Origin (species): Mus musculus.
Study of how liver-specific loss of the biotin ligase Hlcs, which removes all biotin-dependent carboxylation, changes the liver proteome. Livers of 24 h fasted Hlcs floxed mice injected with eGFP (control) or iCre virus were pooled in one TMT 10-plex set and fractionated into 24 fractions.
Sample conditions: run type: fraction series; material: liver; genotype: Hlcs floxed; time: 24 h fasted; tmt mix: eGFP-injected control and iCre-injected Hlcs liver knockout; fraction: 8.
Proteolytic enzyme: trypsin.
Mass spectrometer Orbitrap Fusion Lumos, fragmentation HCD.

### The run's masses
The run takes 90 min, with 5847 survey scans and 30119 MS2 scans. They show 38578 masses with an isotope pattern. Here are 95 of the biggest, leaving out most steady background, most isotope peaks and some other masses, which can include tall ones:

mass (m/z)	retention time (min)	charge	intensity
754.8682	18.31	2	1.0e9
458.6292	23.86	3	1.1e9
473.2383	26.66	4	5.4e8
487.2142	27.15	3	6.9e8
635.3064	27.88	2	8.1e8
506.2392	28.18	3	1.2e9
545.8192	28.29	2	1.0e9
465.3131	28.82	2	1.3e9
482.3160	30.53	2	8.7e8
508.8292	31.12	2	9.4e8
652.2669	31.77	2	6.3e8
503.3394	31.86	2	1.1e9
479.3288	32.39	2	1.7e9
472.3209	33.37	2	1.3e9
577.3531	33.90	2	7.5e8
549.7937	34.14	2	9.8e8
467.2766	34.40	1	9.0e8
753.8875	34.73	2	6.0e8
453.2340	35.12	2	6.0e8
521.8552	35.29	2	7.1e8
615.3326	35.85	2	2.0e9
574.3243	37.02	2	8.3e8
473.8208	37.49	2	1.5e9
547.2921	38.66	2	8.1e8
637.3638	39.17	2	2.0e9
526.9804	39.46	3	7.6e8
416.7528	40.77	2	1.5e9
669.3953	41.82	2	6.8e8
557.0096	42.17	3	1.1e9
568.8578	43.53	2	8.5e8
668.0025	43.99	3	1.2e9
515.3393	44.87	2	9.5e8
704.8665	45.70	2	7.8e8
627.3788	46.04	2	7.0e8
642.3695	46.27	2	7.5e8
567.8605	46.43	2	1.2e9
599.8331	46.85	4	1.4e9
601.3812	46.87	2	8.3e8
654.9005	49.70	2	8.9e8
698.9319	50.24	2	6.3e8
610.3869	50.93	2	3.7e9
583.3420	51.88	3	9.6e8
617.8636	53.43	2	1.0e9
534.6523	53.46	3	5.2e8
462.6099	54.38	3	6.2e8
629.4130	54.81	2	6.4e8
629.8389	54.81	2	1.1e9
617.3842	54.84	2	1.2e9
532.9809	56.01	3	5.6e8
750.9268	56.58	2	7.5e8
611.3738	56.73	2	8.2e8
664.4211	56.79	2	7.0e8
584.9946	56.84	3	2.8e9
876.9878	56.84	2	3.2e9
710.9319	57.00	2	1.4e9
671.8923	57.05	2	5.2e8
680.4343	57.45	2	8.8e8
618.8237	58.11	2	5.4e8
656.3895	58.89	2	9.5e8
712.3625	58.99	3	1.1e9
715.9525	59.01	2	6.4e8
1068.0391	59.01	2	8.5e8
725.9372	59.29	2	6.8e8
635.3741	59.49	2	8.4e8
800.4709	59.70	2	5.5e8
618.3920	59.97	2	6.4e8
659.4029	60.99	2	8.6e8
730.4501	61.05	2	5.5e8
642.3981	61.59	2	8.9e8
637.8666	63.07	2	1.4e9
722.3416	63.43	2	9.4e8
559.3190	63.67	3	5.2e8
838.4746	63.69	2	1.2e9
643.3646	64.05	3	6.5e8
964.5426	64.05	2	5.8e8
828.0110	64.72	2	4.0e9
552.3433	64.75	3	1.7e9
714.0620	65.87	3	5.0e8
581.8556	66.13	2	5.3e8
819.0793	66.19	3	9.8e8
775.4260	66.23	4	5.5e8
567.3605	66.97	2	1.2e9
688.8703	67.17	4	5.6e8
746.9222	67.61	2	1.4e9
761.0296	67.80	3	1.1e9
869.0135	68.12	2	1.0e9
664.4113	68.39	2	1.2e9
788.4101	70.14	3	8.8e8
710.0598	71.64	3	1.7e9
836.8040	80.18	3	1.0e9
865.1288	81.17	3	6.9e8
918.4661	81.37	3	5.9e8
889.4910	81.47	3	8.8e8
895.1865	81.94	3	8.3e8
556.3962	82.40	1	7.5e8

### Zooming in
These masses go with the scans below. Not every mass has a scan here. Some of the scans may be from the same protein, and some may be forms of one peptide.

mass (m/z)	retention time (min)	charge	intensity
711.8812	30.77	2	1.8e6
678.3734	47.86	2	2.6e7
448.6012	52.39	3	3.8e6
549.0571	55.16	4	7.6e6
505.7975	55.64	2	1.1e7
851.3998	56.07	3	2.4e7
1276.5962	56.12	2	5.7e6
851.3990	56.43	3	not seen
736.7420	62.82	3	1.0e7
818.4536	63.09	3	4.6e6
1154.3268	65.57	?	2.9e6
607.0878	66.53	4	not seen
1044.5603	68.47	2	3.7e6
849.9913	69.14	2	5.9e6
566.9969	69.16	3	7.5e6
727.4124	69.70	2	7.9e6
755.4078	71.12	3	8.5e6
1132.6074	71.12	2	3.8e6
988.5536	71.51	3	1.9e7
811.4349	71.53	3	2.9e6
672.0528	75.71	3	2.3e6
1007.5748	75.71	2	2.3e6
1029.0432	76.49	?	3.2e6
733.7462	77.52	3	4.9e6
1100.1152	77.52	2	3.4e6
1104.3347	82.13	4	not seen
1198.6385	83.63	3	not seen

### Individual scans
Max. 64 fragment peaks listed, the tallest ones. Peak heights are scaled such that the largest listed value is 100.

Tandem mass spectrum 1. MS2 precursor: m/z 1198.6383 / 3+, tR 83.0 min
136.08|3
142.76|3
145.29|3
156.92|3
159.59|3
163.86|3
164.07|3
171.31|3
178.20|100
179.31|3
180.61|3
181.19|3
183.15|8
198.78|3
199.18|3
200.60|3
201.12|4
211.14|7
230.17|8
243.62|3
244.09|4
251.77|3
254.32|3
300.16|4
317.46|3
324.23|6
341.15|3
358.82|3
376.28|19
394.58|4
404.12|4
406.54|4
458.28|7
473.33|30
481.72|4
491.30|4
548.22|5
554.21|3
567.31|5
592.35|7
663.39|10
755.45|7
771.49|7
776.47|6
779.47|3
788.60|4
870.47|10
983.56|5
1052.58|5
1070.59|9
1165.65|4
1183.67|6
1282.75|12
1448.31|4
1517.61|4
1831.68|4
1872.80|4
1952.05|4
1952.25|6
Labelled peaks: 136.08 = Imm-Y; 230.17 = cleaved tag; 300.16 = int. DAI; 376.28 = y1; 458.28 = b2; 473.33 = y2; 755.45 = b5; 771.49 = y5; 870.47 = b6; 983.56 = b7; 1052.58 = b8-H2O; 1070.59 = b8; 1183.67 = b9; 1282.75 = b10
Possible identities:
1. (+229.16)-DLPSIDLSLVSEDDDAIYFLGNSLGLQPK(+229.16) as its M+1 isotope (confidence 80%)
2. (+229.16)-DLPSIDLSLVSEDDDAIYFLGN(+0.98)SLGLQPK(+229.16) (confidence 10%)
Either deamidation, or the instrument picked a heavier isotope.
Source protein: Kynureninase (Kynu, Q9CXF0)

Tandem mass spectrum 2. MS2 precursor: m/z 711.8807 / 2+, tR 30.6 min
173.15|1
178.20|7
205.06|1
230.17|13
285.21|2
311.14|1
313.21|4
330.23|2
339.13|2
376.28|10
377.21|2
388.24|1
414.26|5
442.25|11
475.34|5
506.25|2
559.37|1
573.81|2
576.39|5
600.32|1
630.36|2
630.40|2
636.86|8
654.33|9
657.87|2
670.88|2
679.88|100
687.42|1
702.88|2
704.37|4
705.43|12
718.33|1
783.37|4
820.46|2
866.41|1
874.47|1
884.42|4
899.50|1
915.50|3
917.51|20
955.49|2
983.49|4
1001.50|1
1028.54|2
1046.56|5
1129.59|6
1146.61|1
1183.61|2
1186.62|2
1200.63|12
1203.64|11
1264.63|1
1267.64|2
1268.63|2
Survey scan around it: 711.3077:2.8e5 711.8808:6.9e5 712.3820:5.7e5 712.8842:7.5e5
Labelled peaks: 230.17 = cleaved tag; 376.28 = y1; 377.21 = b1; 442.25 = b2-CH4SO; 475.34 = y2; 506.25 = b2; 559.37 = y3-NH3; 576.39 = y3; 654.33 = b4-CH4SO; 679.88 = precursor-CH4SO++; 687.42 = y4-H2O; 702.88 = precursor-H2O++; 705.43 = y4; 718.33 = b4; 783.37 = b5-CH4SO; 820.46 = y5; 884.42 = b6-CH4SO; 899.50 = y6-H2O; 917.51 = y6; 983.49 = b7-CH4SO; 1028.54 = y7-H2O; 1046.56 = y7
Possible identities:
1. (+229.16)-M(+15.99)EPDETVK(+229.16) (confidence 99%)
Source protein: UV excision repair protein RAD23 homolog A (Rad23a, P54726)

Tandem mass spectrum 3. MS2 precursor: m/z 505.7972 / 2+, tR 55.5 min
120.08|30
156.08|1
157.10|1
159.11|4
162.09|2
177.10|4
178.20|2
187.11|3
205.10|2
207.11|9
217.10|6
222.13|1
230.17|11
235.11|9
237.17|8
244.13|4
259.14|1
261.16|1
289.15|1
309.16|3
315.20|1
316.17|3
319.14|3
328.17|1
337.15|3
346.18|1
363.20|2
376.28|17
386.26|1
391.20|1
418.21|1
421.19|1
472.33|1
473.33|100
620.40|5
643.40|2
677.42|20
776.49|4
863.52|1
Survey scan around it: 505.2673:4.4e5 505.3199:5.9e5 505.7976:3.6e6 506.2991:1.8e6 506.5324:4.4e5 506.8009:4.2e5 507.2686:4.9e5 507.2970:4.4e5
Labelled peaks: 120.08 = Imm-F; 157.10 = int. VG; 159.11 = int. SV-CO; 177.10 = int. GF-CO; 187.11 = int. SV; 205.10 = int. GF; 207.11 = a2; 217.10 = b2-H2O; 230.17 = cleaved tag; 235.11 = b2; 244.13 = int. SVG; 316.17 = b3-H2O; 363.20 = a4; 376.28 = y1; 391.20 = b4; 473.33 = y2; 620.40 = y3; 677.42 = y4; 776.49 = y5; 863.52 = y6
Possible identities:
1. FSVGFPK(+229.16) (confidence 99%)
Source protein: Aldehyde oxidase 3 (Aox3, G3X982)

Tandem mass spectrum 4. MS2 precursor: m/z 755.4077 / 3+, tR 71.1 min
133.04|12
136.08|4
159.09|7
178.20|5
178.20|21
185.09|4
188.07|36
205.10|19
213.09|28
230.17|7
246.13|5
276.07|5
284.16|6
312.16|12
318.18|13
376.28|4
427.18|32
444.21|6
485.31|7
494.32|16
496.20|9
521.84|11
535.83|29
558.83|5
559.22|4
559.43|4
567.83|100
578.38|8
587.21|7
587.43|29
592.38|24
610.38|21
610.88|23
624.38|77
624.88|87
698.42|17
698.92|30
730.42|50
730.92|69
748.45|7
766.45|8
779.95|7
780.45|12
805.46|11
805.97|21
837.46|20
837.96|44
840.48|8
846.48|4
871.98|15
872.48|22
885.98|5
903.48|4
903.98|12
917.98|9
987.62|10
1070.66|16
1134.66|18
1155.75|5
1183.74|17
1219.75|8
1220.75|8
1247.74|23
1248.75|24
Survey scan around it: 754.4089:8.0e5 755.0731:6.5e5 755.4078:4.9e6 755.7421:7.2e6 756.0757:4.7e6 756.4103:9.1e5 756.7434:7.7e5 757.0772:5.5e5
Labelled peaks: 133.04 = Imm-C(cam); 159.09 = Imm-W; 205.10 = y1; 230.17 = cleaved tag; 312.16 = int. PDV; 318.18 = y2; 427.18 = int. PDVD; 485.31 = b5-H2O++; 494.32 = b5++; 558.83 = b6-H2O++; 559.43 = a1; 567.83 = b6++; 587.21 = int. PDVDC(+57.02); 587.43 = b1; 624.38 = b7++; 624.88 = b7++ iso1; 730.42 = b9++; 730.92 = b9++ iso1; 779.95 = b10++; 780.45 = b10++ iso1; 837.46 = b11++; 987.62 = b5; 1070.66 = b6-CH4SO; 1134.66 = b6; 1183.74 = b7-CH4SO; 1219.75 = a7; 1220.75 = a7 iso1; 1247.74 = b7; 1248.75 = b7 iso1
Possible identities:
1. (+229.16)-K(+229.16)PTTTM(+15.99)IPDVDC(+57.02)LLW (confidence 99%)
Source protein: Glutathione reductase, mitochondrial (Gsr, P47791)

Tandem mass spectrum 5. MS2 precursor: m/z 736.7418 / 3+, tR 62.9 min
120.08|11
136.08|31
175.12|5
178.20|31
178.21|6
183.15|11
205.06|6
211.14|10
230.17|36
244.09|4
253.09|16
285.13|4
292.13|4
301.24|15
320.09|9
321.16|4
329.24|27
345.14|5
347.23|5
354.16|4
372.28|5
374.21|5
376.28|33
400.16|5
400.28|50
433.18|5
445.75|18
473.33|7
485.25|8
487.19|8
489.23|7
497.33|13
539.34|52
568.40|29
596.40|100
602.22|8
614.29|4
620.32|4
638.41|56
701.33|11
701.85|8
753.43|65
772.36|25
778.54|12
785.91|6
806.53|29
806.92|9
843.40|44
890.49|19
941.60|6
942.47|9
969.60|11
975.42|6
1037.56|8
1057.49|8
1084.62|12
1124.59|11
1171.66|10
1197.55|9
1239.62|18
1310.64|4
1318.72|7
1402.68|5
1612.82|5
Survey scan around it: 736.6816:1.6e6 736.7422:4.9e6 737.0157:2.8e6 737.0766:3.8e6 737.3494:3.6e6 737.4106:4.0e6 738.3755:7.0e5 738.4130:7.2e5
Labelled peaks: 120.08 = Imm-F; 136.08 = Imm-Y; 183.15 = int. PL-CO; 211.14 = int. PL; 230.17 = cleaved tag; 253.09 = int. HD; 285.13 = int. FH; 301.24 = a1; 329.24 = b1; 372.28 = a2; 374.21 = int. PLY; 376.28 = y1; 400.16 = int. FHD; 400.28 = b2; 445.75 = y5++; 487.19 = int. N(+0.98)SFH; 489.23 = int. PLYN(+0.98); 497.33 = b3; 539.34 = y2; 568.40 = a4; 596.40 = b4; 620.32 = y8++; 638.41 = y3; 701.85 = y9++; 753.43 = y4; 778.54 = a6; 785.91 = b12++; 806.53 = b6; 806.92 = y11++; 890.49 = y5; 941.60 = a7; 969.60 = b7; 1037.56 = y6; 1084.62 = b8; 1124.59 = y7; 1171.66 = b9; 1239.62 = y8; 1318.72 = b10; 1402.68 = y9; 1612.82 = y11
Possible identities:
1. (+229.16)-VAPVPLYN(+0.98)SFHDVYK(+229.16) (confidence 99%)
Source protein: Kynureninase (Kynu, Q9CXF0)

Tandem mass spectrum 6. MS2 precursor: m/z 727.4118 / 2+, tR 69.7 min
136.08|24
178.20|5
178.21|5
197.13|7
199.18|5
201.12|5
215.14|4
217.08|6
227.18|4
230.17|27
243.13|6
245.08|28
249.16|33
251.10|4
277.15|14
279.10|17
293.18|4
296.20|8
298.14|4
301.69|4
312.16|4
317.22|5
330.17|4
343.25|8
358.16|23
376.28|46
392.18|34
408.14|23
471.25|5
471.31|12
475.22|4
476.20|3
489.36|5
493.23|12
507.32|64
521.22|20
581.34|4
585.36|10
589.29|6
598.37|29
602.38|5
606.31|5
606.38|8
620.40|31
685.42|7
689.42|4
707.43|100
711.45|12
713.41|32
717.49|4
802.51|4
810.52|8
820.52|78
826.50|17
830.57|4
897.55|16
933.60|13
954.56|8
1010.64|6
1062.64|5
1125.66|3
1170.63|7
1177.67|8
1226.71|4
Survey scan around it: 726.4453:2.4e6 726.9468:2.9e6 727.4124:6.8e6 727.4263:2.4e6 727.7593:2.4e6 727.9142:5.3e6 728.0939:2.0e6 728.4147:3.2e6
Labelled peaks: 136.08 = Imm-Y; 199.18 = int. II-CO; 201.12 = int. IS; 215.14 = int. EI-CO; 217.08 = int. DE-CO; 227.18 = int. II; 230.17 = cleaved tag; 243.13 = int. EI; 245.08 = int. DE; 249.16 = a2; 251.10 = int. YD-CO; 277.15 = b2; 279.10 = int. YD; 358.16 = int. DEI; 376.28 = y1; 392.18 = b3; 408.14 = int. YDE; 471.25 = int. DEII; 493.23 = a4; 507.32 = y2; 521.22 = b4; 620.40 = y3; 689.42 = y4-H2O; 707.43 = y4; 802.51 = y5-H2O; 820.52 = y5; 933.60 = y6; 1062.64 = y7; 1177.67 = y8
Possible identities:
1. LYDEIISLMK(+229.16) (confidence 99%)
Source protein: Lysosomal acid lipase/cholesteryl ester hydrolase (Lipa, Q9Z0M5)

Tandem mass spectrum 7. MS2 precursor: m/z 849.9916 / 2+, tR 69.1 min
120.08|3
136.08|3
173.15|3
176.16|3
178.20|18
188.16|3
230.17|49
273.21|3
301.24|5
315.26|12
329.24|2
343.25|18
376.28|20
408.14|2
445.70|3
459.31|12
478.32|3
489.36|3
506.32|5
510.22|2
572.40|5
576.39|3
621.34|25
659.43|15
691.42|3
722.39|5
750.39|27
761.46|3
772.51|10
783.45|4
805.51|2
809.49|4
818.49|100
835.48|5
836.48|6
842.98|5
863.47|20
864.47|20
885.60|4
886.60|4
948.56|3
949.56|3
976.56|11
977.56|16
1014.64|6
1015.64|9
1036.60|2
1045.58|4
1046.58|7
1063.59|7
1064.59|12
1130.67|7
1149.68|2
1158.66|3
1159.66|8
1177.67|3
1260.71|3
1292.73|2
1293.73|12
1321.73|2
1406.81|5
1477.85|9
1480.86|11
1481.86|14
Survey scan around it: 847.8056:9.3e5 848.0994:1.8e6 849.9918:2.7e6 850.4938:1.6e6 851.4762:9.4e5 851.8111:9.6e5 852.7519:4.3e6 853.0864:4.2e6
Labelled peaks: 136.08 = Imm-Y; 230.17 = cleaved tag; 315.26 = a1; 343.25 = b1; 376.28 = y1; 408.14 = int. YDE; 459.31 = y2-CH4SO; 478.32 = a2; 506.32 = b2; 572.40 = y3-CH4SO; 621.34 = b3; 659.43 = y4-CH4SO; 722.39 = a4; 750.39 = b4; 772.51 = y5-CH4SO; 818.49 = y5-H2O; 835.48 = a5; 836.48 = a5 iso1; 863.47 = b5; 864.47 = b5 iso1; 885.60 = y6-CH4SO; 886.60 = y6-CH4SO iso1; 948.56 = a6; 976.56 = b6; 1014.64 = y7-CH4SO; 1045.58 = b7-H2O; 1063.59 = b7; 1158.66 = b8-H2O; 1292.73 = y9-CH4SO
Possible identities:
1. (+229.16)-LYDEIISLM(+15.99)K(+229.16) (confidence 99%)
Source protein: Lysosomal acid lipase/cholesteryl ester hydrolase (Lipa, Q9Z0M5)

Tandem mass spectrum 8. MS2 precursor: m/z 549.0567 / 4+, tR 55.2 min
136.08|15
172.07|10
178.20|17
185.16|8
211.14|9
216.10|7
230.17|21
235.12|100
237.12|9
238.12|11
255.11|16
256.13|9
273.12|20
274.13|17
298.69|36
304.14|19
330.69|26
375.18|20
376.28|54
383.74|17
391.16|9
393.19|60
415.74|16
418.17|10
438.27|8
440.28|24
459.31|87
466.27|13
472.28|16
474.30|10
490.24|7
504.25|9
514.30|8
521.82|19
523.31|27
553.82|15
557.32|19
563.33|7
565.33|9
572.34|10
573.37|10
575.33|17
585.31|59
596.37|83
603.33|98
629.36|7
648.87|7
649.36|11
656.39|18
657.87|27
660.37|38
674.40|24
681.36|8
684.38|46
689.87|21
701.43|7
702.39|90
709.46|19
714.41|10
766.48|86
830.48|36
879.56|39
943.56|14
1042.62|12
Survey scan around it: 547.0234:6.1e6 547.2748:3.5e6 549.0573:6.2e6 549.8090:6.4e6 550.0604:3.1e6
Labelled peaks: 136.08 = Imm-Y; 172.07 = int. GN; 211.14 = int. PL; 216.10 = int. NT; 230.17 = cleaved tag; 235.12 = b2; 238.12 = int. PSA-H2O; 255.11 = int. GNT-H2O; 256.13 = int. PSA; 273.12 = int. GNT; 298.69 = y3-CH4SO++; 304.14 = b3-H2O; 330.69 = y3++; 375.18 = b4-H2O; 376.28 = y1; 383.74 = y5-CH4SO++; 393.19 = b4; 415.74 = y5++; 440.28 = y6-CH4SO++; 459.31 = y2-CH4SO; 466.27 = int. PSAPL; 472.28 = y6++; 490.24 = b5; 521.82 = y7-CH4SO++; 523.31 = y2; 553.82 = y7++; 565.33 = int. PSAPLV; 575.33 = a6; 585.31 = b6-H2O; 596.37 = y3-CH4SO; 603.33 = b6; 657.87 = y10-CH4SO++; 660.37 = y3; 674.40 = a7; 681.36 = y10-NH3++; 684.38 = b7-H2O; 689.87 = y10++; 702.39 = b7; 709.46 = y4-CH4SO; 766.48 = y5-CH4SO; 830.48 = y5; 879.56 = y6-CH4SO; 943.56 = y6; 1042.62 = y7-CH4SO
Possible identities:
1. HPSAPLVIGNTYLGLHM(+15.99)K(+229.16) (confidence 99%)
Source protein: Aldehyde oxidase 3 (Aox3, G3X982)

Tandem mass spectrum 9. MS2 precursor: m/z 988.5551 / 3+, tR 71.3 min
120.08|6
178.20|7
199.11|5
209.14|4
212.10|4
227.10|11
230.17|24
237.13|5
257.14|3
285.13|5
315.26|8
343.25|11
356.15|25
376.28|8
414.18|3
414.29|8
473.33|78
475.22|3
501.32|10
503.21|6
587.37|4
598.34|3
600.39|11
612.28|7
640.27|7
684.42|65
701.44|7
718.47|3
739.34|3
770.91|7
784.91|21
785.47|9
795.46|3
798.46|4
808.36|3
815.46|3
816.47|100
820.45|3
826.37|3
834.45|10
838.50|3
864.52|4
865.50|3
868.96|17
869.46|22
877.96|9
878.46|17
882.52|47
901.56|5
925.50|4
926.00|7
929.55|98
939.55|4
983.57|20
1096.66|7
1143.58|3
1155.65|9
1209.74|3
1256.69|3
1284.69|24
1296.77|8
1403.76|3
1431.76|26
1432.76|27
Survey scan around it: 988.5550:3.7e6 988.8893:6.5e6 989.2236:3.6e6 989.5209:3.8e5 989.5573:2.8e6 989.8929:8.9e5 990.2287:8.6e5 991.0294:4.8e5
Labelled peaks: 120.08 = Imm-F; 199.11 = int. TP; 209.14 = int. HV-CO; 212.10 = int. PN; 227.10 = int. PE; 230.17 = cleaved tag; 237.13 = int. HV; 257.14 = int. FH-CO; 285.13 = int. FH; 315.26 = a1; 343.25 = b1; 356.15 = int. PEE; 376.28 = y1; 414.18 = int. EFH; 414.29 = b2; 473.33 = y2; 501.32 = b3; 503.21 = int. PEEF; 587.37 = y3; 600.39 = b4; 640.27 = int. PEEFH; 684.42 = y4; 701.44 = b5; 739.34 = int. PEEFHV; 784.91 = b12++; 785.47 = y5; 798.46 = b6-H2O; 816.47 = b6; 834.45 = b13++; 864.52 = y6-H2O; 865.50 = y6-NH3; 868.96 = b14-H2O++; 869.46 = b14-H2O++ iso1; 877.96 = b14++; 878.46 = b14++ iso1; 882.52 = y6; 901.56 = a7; 925.50 = b15-H2O++; 926.00 = b15-H2O++ iso1; 929.55 = b7; 983.57 = y7; 1096.66 = y8; 1155.65 = b9; 1209.74 = y9; 1256.69 = a10; 1284.69 = b10; 1296.77 = y10; 1403.76 = a11; 1431.76 = b11; 1432.76 = b11 iso1
Possible identities:
1. (+229.16)-IASVTDIPEEFHVSLLTPTPNPK(+229.16) (confidence 99%)
Source protein: Aldehyde oxidase 3 (Aox3, G3X982)

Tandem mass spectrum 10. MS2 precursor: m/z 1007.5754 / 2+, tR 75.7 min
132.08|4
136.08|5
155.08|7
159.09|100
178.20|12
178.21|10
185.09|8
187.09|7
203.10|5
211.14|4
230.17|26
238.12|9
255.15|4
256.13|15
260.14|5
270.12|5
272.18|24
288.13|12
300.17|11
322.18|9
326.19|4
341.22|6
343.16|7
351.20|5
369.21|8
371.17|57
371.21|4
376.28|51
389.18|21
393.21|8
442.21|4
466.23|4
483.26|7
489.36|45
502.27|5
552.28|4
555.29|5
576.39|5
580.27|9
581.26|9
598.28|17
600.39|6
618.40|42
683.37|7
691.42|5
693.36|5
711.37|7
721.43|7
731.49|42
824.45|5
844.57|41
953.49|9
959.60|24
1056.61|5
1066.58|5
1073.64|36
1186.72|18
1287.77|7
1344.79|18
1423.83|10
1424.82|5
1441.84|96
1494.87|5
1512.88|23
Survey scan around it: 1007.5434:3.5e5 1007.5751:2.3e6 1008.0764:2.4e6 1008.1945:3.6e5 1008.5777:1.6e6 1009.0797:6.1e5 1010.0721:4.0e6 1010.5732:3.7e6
Labelled peaks: 155.08 = int. PG; 159.09 = Imm-W; 185.09 = b2-H2O; 203.10 = b2; 230.17 = cleaved tag; 238.12 = int. PGT-H2O; 256.13 = int. PGT; 260.14 = int. TW-CO; 270.12 = int. TW-H2O; 272.18 = int. WI-CO; 288.13 = int. TW; 300.17 = int. WI; 343.16 = int. LND; 369.21 = int. PGTL; 371.17 = b3-H2O; 371.21 = int. WIA; 376.28 = y1; 389.18 = b3; 483.26 = int. PGTLN; 489.36 = y2; 502.27 = b4; 555.29 = b5-H2O; 598.28 = int. PGTLND; 600.39 = y3-H2O; 618.40 = y3; 721.43 = y11++; 731.49 = y4; 844.57 = y5; 959.60 = y6; 1056.61 = y7-NH3; 1073.64 = y7; 1186.72 = y8; 1287.77 = y9; 1344.79 = y10; 1423.83 = y11-H2O; 1424.82 = y11-NH3; 1441.84 = y11; 1494.87 = y12-H2O; 1512.88 = y12
Possible identities:
1. TTWIAPGTLNDLLELK(+229.16) (confidence 99%)
Source protein: Aldehyde oxidase 3 (Aox3, G3X982)

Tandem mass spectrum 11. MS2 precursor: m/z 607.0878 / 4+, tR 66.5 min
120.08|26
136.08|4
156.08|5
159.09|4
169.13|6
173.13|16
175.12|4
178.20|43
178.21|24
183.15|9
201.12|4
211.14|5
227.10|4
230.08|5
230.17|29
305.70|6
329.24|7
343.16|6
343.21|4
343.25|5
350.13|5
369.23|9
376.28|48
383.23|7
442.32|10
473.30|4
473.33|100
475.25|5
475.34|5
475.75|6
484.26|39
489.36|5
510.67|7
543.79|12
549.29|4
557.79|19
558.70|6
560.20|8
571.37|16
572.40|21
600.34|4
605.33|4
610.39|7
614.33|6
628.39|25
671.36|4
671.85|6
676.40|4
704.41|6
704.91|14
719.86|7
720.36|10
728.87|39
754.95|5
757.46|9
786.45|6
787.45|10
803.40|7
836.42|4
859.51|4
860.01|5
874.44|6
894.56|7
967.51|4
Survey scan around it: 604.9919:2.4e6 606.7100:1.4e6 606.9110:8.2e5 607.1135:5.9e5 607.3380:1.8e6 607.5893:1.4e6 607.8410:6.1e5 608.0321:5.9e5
Labelled peaks: 120.08 = Imm-F; 230.08 = int. ND; 230.17 = cleaved tag; 305.70 = y3++; 329.24 = b1; 343.16 = int. IND; 350.13 = int. SDF; 376.28 = y1; 383.23 = b5++; 442.32 = b2; 473.33 = y2; 475.25 = b7-H2O++; 484.26 = b7++; 557.79 = b8++; 571.37 = b3; 605.33 = b9-H2O++; 610.39 = y3; 614.33 = b9++; 628.39 = b4; 671.36 = b10++; 671.85 = b10++ iso1; 719.86 = b11-H2O++; 720.36 = b11-H2O++ iso1; 728.87 = b11++; 757.46 = y4; 967.51 = b7
Possible identities:
1. (+229.16)-VLEGHSDFINDLVFHPK(+229.16) (confidence 99%)
Source protein: Nucleoporin Nup37 (Nup37, Q9CWU9)

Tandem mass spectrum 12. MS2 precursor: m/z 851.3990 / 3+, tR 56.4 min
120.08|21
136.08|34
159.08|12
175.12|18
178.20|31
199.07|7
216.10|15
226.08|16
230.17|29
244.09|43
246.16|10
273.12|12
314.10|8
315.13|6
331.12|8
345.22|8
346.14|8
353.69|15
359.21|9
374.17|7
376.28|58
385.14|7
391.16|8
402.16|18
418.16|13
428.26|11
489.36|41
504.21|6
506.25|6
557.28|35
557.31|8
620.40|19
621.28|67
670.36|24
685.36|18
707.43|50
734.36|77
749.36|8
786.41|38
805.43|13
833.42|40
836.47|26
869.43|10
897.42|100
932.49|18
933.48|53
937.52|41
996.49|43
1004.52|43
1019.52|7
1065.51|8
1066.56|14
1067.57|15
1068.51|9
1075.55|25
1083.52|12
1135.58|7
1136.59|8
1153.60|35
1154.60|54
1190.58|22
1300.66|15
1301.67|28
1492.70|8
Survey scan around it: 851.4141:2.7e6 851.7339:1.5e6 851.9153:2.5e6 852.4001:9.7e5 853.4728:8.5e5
Labelled peaks: 120.08 = Imm-F; 136.08 = Imm-Y; 175.12 = y1; 230.17 = cleaved tag; 246.16 = y2; 315.13 = int. QDA; 331.12 = int. SQD; 345.22 = y3; 359.21 = b1; 402.16 = int. SQDA; 418.16 = int. SSQD; 428.26 = y4-CH4SO; 504.21 = int. QEM(+15.99)V; 506.25 = b2; 557.28 = b3-CH4SO; 557.31 = y5-CH4SO; 621.28 = b3; 670.36 = b4-CH4SO; 685.36 = y6-CH4SO; 734.36 = b4; 749.36 = y6; 786.41 = y7-CH4SO; 833.42 = b5-CH4SO; 869.43 = a5; 897.42 = b5; 932.49 = b6-CH4SO; 933.48 = y8-CH4SO; 996.49 = b6; 1004.52 = y9-CH4SO; 1019.52 = b7-CH4SO; 1065.51 = b7-H2O; 1068.51 = y9; 1075.55 = y10-CH4SO; 1083.52 = b7; 1190.58 = y11-CH4SO; 1492.70 = y14-CH4SO
Possible identities:
1. (+229.16)-EM(+15.99)DIYVSSQDAAFTQEM(+15.99)VAR (confidence 99%)
Source protein: Aldehyde oxidase 3 (Aox3, G3X982)

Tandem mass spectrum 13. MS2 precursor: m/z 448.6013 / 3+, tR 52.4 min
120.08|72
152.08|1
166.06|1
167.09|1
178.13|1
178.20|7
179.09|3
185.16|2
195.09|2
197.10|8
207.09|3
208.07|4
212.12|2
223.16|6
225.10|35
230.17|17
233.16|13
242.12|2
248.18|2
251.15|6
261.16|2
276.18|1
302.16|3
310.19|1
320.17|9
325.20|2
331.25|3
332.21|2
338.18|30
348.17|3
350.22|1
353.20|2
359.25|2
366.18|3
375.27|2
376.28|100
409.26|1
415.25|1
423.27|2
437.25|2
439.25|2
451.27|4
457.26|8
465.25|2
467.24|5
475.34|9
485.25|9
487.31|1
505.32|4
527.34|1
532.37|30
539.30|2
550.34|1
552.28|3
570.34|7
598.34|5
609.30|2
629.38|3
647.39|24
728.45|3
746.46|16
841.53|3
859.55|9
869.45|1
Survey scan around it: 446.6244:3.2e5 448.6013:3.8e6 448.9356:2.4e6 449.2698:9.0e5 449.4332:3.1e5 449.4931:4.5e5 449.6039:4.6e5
Labelled peaks: 120.08 = Imm-F; 197.10 = int. SH-CO; 207.09 = int. SH-H2O; 223.16 = int. HL-CO; 225.10 = int. SH; 230.17 = cleaved tag; 233.16 = a2; 251.15 = int. HL; 261.16 = b2; 320.17 = int. LSH-H2O; 338.18 = int. LSH; 350.22 = int. HLV; 359.25 = y1-NH3; 376.28 = y1; 437.25 = int. SHLV; 451.27 = int. LSHL; 457.26 = a4; 465.25 = int. HLVD; 467.24 = b4-H2O; 475.34 = y2; 485.25 = b4; 532.37 = y3; 570.34 = a5; 598.34 = b5; 629.38 = y4-H2O; 647.39 = y4; 728.45 = y5-H2O; 746.46 = y5; 841.53 = y6-H2O; 859.55 = y6; 869.45 = b8
Possible identities:
1. FLSHLVDGVK(+229.16) (confidence 99%)
Source protein: Exportin-7 (Xpo7, Q9EPK7)

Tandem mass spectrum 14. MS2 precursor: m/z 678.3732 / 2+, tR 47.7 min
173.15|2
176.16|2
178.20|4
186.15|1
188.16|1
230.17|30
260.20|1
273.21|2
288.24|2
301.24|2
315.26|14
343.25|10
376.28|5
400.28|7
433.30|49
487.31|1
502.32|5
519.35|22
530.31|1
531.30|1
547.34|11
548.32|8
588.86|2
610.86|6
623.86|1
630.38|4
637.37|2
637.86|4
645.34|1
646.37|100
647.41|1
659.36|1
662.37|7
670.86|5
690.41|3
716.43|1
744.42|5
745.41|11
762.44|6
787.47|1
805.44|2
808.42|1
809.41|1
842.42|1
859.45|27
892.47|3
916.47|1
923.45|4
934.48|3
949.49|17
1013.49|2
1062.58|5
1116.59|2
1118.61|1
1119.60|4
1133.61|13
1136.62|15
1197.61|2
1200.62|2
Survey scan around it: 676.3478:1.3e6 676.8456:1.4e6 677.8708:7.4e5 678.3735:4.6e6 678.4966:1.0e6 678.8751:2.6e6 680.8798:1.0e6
Labelled peaks: 230.17 = cleaved tag; 315.26 = a1; 343.25 = b1; 376.28 = y1; 400.28 = b2; 433.30 = y2; 519.35 = a3; 530.31 = y3-H2O; 531.30 = y3-NH3; 547.34 = b3; 548.32 = y3; 630.38 = b4-CH4SO; 645.34 = y4-NH3; 646.37 = precursor-CH4SO++; 662.37 = y4; 744.42 = b5-CH4SO; 745.41 = y5-CH4SO; 808.42 = b5; 809.41 = y5; 859.45 = b6-CH4SO; 892.47 = y6-CH4SO; 916.47 = b7-CH4SO; 923.45 = b6; 949.49 = y7-CH4SO; 1013.49 = y7
Possible identities:
1. (+229.16)-IGFM(+15.99)NN(+0.98)GK(+229.16) (confidence 99%)
Source protein: Aldehyde oxidase 3 (Aox3, G3X982)

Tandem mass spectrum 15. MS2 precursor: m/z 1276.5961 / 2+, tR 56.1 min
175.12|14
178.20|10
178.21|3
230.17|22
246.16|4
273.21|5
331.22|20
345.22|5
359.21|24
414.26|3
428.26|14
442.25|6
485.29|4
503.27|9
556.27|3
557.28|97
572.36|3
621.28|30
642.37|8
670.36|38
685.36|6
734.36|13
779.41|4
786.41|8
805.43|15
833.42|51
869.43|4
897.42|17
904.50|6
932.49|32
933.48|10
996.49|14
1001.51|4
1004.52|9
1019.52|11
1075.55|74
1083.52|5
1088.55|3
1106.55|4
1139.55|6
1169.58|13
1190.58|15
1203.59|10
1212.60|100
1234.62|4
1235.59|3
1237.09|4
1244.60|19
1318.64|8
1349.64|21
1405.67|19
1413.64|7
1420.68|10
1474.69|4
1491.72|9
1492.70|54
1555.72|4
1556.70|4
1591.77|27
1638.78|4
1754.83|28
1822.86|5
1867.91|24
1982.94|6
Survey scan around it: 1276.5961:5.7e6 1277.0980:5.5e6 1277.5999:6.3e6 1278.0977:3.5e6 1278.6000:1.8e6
Same neutral mass as scan 12, in a different charge state and at about the same time. The peaks in common include scan 12's b3, b4, b5, b6, b7, y1, y2 and y3.
Labelled peaks: 175.12 = y1; 230.17 = cleaved tag; 246.16 = y2; 331.22 = a1; 345.22 = y3; 359.21 = b1; 428.26 = y4-CH4SO; 442.25 = b2-CH4SO; 557.28 = b3-CH4SO; 621.28 = b3; 670.36 = b4-CH4SO; 685.36 = y6-CH4SO; 734.36 = b4; 786.41 = y7-CH4SO; 833.42 = b5-CH4SO; 869.43 = a5; 897.42 = b5; 932.49 = b6-CH4SO; 933.48 = y8-CH4SO; 996.49 = b6; 1004.52 = y9-CH4SO; 1019.52 = b7-CH4SO; 1075.55 = y10-CH4SO; 1083.52 = b7; 1106.55 = b8-CH4SO; 1139.55 = y10; 1190.58 = y11-CH4SO; 1234.62 = b9-CH4SO; 1244.60 = precursor-CH4SO++; 1318.64 = y12-CH4SO; 1349.64 = b10-CH4SO; 1405.67 = y13-CH4SO; 1413.64 = b10; 1420.68 = b11-CH4SO; 1491.72 = b12-CH4SO; 1492.70 = y14-CH4SO; 1555.72 = b12; 1556.70 = y14; 1591.77 = y15-CH4SO; 1638.78 = b13-CH4SO; 1754.83 = y16-CH4SO; 1867.91 = y17-CH4SO; 1982.94 = y18-CH4SO
Possible identities:
1. (+229.16)-EM(+15.99)DIYVSSQDAAFTQEM(+15.99)VAR (confidence 99%)
Source protein: Aldehyde oxidase 3 (Aox3, G3X982)

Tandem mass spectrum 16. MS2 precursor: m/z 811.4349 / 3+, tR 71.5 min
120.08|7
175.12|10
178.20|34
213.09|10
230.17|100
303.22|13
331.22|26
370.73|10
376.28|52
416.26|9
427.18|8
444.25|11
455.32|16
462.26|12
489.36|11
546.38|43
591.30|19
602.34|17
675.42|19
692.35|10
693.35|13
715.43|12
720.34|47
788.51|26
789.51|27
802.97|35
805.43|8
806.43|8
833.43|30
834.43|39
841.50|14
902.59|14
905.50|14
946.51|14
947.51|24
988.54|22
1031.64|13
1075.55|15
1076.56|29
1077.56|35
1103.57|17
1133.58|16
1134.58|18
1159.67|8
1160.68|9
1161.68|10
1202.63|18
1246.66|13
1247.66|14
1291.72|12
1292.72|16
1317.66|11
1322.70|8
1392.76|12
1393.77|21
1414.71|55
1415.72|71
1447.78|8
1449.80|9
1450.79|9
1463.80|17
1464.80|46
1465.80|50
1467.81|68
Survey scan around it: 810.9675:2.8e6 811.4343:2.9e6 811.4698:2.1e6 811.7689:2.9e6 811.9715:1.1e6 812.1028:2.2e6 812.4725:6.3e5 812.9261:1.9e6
Labelled peaks: 175.12 = y1; 230.17 = cleaved tag; 370.73 = b5-H2O++; 416.26 = y4; 444.25 = b6-H2O++; 455.32 = b2; 602.34 = y5; 692.35 = y18+++; 715.43 = y6; 805.43 = precursor-H2O+++; 841.50 = b6-CH4SO; 905.50 = b6; 988.54 = y8; 1103.57 = y9; 1202.63 = y10; 1317.66 = y11; 1414.71 = y12; 1415.72 = y12 iso1
Possible identities:
1. K(+229.16)PTTTM(+15.99)IPDVDC(+57.02)LLWAIGR (confidence 98%)
Source protein: Glutathione reductase, mitochondrial (Gsr, P47791)

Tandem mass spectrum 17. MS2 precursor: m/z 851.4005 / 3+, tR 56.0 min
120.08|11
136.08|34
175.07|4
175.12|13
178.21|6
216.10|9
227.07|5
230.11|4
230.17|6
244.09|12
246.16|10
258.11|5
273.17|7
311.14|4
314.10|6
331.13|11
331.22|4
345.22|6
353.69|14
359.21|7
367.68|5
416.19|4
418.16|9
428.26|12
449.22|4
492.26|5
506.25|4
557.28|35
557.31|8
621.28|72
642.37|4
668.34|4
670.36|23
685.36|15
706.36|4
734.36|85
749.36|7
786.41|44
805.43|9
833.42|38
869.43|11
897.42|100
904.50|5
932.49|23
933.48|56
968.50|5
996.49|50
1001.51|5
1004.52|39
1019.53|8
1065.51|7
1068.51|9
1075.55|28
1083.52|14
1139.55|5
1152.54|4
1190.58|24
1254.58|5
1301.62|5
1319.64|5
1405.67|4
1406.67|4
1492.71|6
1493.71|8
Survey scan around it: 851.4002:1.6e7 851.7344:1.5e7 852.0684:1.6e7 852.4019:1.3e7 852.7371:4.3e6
The same neutral mass as scan 15, in a different charge state and at about the same time. Shared peaks include that scan's b4, b5, b6, b7, y1, y2, y3 and y10.
Labelled peaks: 120.08 = Imm-F; 136.08 = Imm-Y; 175.07 = int. SS; 175.12 = y1; 216.10 = int. SQ; 230.11 = int. TQ; 230.17 = cleaved tag; 244.09 = int. QD; 246.16 = y2; 258.11 = int. QE; 331.13 = int. SQD; 331.22 = a1; 345.22 = y3; 359.21 = b1; 418.16 = int. SSQD; 428.26 = y4-CH4SO; 492.26 = y4; 506.25 = b2; 557.28 = b3-CH4SO; 557.31 = y5-CH4SO; 621.28 = b3; 670.36 = b4-CH4SO; 685.36 = y6-CH4SO; 706.36 = a4; 734.36 = b4; 749.36 = y6; 786.41 = y7-CH4SO; 833.42 = b5-CH4SO; 869.43 = a5; 897.42 = b5; 932.49 = b6-CH4SO; 933.48 = y8-CH4SO; 968.50 = a6; 996.49 = b6; 1004.52 = y9-CH4SO; 1019.53 = b7-CH4SO; 1065.51 = b7-H2O; 1068.51 = y9; 1075.55 = y10-CH4SO; 1083.52 = b7; 1139.55 = y10; 1152.54 = b8-H2O; 1190.58 = y11-CH4SO; 1254.58 = y11; 1405.67 = y13-CH4SO; 1406.67 = y13-CH4SO iso1; 1492.71 = y14-CH4SO; 1493.71 = y14-CH4SO iso1
Possible identities:
1. (+229.16)-EM(+15.99)DIYVSSQDAAFTQEM(+15.99)VAR (confidence 99%)
Source protein: Aldehyde oxidase 3 (Aox3, G3X982)

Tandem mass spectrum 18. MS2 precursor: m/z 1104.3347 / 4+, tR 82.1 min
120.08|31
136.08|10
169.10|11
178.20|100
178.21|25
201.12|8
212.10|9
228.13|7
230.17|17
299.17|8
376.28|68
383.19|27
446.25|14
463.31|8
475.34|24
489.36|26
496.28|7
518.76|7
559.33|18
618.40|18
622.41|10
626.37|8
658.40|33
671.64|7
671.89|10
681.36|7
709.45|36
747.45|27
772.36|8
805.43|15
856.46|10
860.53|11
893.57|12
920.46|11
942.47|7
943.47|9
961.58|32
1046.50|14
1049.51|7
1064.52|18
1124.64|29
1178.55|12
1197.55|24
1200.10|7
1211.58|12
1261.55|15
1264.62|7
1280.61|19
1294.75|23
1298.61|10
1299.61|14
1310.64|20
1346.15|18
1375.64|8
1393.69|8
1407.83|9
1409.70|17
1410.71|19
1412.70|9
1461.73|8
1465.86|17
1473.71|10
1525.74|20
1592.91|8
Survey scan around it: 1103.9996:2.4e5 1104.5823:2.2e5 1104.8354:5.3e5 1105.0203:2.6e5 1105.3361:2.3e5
Labelled peaks: 120.08 = Imm-F; 136.08 = Imm-Y; 169.10 = int. PA; 201.12 = int. SI; 212.10 = int. NP; 228.13 = int. IN; 230.17 = cleaved tag; 299.17 = int. IGQ; 376.28 = y1; 383.19 = int. PAVD; 446.25 = b2; 489.36 = y2; 496.28 = int. PAVDI; 559.33 = b3; 618.40 = y3; 658.40 = b4; 747.45 = y4; 805.43 = b5; 856.46 = b6-CH4SO; 860.53 = y5; 920.46 = b6; 961.58 = y6; 1046.50 = b8-H2O; 1064.52 = b8; 1124.64 = y7; 1211.58 = b9; 1280.61 = b10-H2O; 1294.75 = y9; 1298.61 = b10; 1299.61 = b10 iso1; 1393.69 = b11-H2O; 1407.83 = y10; 1461.73 = b12-CH4SO; 1525.74 = b12; 1592.91 = y12
Possible identities:
1. (+229.16)-TDIVM(+15.99)DGSFSINPAVDIGQIEGAFVQGLGLYTLEELK(+229.16) (confidence 99%)
Source protein: Aldehyde oxidase 3 (Aox3, G3X982)

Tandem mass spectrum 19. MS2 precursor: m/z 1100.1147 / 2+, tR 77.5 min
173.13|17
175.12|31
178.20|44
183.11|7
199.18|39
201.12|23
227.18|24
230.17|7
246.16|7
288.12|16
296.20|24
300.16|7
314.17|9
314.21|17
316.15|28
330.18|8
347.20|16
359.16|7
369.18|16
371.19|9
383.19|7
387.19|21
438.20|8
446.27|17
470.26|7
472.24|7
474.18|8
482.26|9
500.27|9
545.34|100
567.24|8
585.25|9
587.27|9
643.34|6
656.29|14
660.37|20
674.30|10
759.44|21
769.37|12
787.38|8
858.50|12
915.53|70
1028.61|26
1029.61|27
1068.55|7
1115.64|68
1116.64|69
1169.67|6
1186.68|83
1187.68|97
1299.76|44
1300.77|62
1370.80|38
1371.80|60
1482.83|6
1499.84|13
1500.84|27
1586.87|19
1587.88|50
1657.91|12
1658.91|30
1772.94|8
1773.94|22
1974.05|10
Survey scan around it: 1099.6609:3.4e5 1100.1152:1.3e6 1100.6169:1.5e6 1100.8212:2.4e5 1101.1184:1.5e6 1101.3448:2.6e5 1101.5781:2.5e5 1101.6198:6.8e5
Labelled peaks: 173.13 = int. IS-CO; 175.12 = y1; 183.11 = int. IS-H2O; 199.18 = a2; 201.12 = int. IS; 227.18 = b2; 246.16 = y2; 288.12 = int. ASE; 296.20 = b3-H2O; 300.16 = int. LDA; 314.17 = int. EAL; 314.21 = b3; 316.15 = int. SLD; 330.18 = y3-NH3; 347.20 = y3; 359.16 = int. ASEA; 371.19 = int. GVVD; 387.19 = int. SLDA; 446.27 = y4; 545.34 = y5; 643.34 = y6-NH3; 660.37 = y6; 759.44 = y7; 858.50 = y8; 915.53 = y9; 1028.61 = y10; 1029.61 = y10 iso1; 1115.64 = y11; 1116.64 = y11 iso1; 1186.68 = y12; 1187.68 = y12 iso1; 1299.76 = y13; 1300.77 = y13 iso1; 1370.80 = y14; 1371.80 = y14 iso1; 1499.84 = y15; 1586.87 = y16; 1657.91 = y17; 1772.94 = y18
Possible identities:
1. IISLDASEALASLGVVDVVTAR (confidence 99%)
Source protein: Aldehyde oxidase 3 (Aox3, G3X982)

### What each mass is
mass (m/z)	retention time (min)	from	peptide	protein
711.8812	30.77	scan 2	(+229.16)-M(+15.99)EPDETVK(+229.16)	Rad23a
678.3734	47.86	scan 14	(+229.16)-IGFM(+15.99)NN(+0.98)GK(+229.16)	Aox3
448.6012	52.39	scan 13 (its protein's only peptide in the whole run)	FLSHLVDGVK(+229.16)	Xpo7 (rests on one peptide)
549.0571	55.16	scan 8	HPSAPLVIGNTYLGLHM(+15.99)K(+229.16)	Aox3
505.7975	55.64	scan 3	FSVGFPK(+229.16)	Aox3
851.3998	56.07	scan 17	(+229.16)-EM(+15.99)DIYVSSQDAAFTQEM(+15.99)VAR	Aox3
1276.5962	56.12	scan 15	(+229.16)-EM(+15.99)DIYVSSQDAAFTQEM(+15.99)VAR	Aox3
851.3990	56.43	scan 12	(+229.16)-EM(+15.99)DIYVSSQDAAFTQEM(+15.99)VAR	Aox3
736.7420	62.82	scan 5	(+229.16)-VAPVPLYN(+0.98)SFHDVYK(+229.16)	Kynu
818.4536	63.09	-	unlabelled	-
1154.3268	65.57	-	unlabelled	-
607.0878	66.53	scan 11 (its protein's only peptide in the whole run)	(+229.16)-VLEGHSDFINDLVFHPK(+229.16)	Nup37 (rests on one peptide)
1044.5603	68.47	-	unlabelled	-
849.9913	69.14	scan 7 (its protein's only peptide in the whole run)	(+229.16)-LYDEIISLM(+15.99)K(+229.16)	Lipa (rests on one peptide)
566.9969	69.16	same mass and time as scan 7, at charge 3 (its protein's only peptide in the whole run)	(+229.16)-LYDEIISLM(+15.99)K(+229.16)	Lipa (rests on one peptide)
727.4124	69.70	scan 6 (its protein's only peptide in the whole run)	LYDEIISLMK(+229.16)	Lipa (rests on one peptide)
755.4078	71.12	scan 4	(+229.16)-K(+229.16)PTTTM(+15.99)IPDVDC(+57.02)LLW	Gsr
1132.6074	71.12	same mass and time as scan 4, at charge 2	(+229.16)-K(+229.16)PTTTM(+15.99)IPDVDC(+57.02)LLW	Gsr
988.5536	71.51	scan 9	(+229.16)-IASVTDIPEEFHVSLLTPTPNPK(+229.16)	Aox3
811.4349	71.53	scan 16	K(+229.16)PTTTM(+15.99)IPDVDC(+57.02)LLWAIGR	Gsr
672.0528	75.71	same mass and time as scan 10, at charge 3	TTWIAPGTLNDLLELK(+229.16)	Aox3
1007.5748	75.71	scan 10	TTWIAPGTLNDLLELK(+229.16)	Aox3
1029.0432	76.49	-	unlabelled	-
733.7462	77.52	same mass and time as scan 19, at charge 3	IISLDASEALASLGVVDVVTAR	Aox3
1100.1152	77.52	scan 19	IISLDASEALASLGVVDVVTAR	Aox3
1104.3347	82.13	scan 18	(+229.16)-TDIVM(+15.99)DGSFSINPAVDIGQIEGAFVQGLGLYTLEELK(+229.16)	Aox3
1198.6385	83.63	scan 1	(+229.16)-DLPSIDLSLVSEDDDAIYFLGNSLGLQPK(+229.16) as its M+1 isotope (uncertain)	Kynu

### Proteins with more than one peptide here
- Scans 1 and 5: 2 peptides of Kynureninase (Kynu, Q9CXF0). These scans cover residues 53-81 and 435-449 of its 464 residues.
- Scans 3, 8, 9, 10, 12, 14, 15, 17, 18 and 19: 8 peptides of Aldehyde oxidase 3 (Aox3, G3X982). These scans cover residues 241-256, 259-276, 624-645, 764-783, 853-860, 1010-1016, 1181-1217 and 1234-1256 of its 1335 residues.
- Scans 4 and 16: 2 peptides of Glutathione reductase, mitochondrial (Gsr, P47791). These scans cover residues 295-313 of its 500 residues.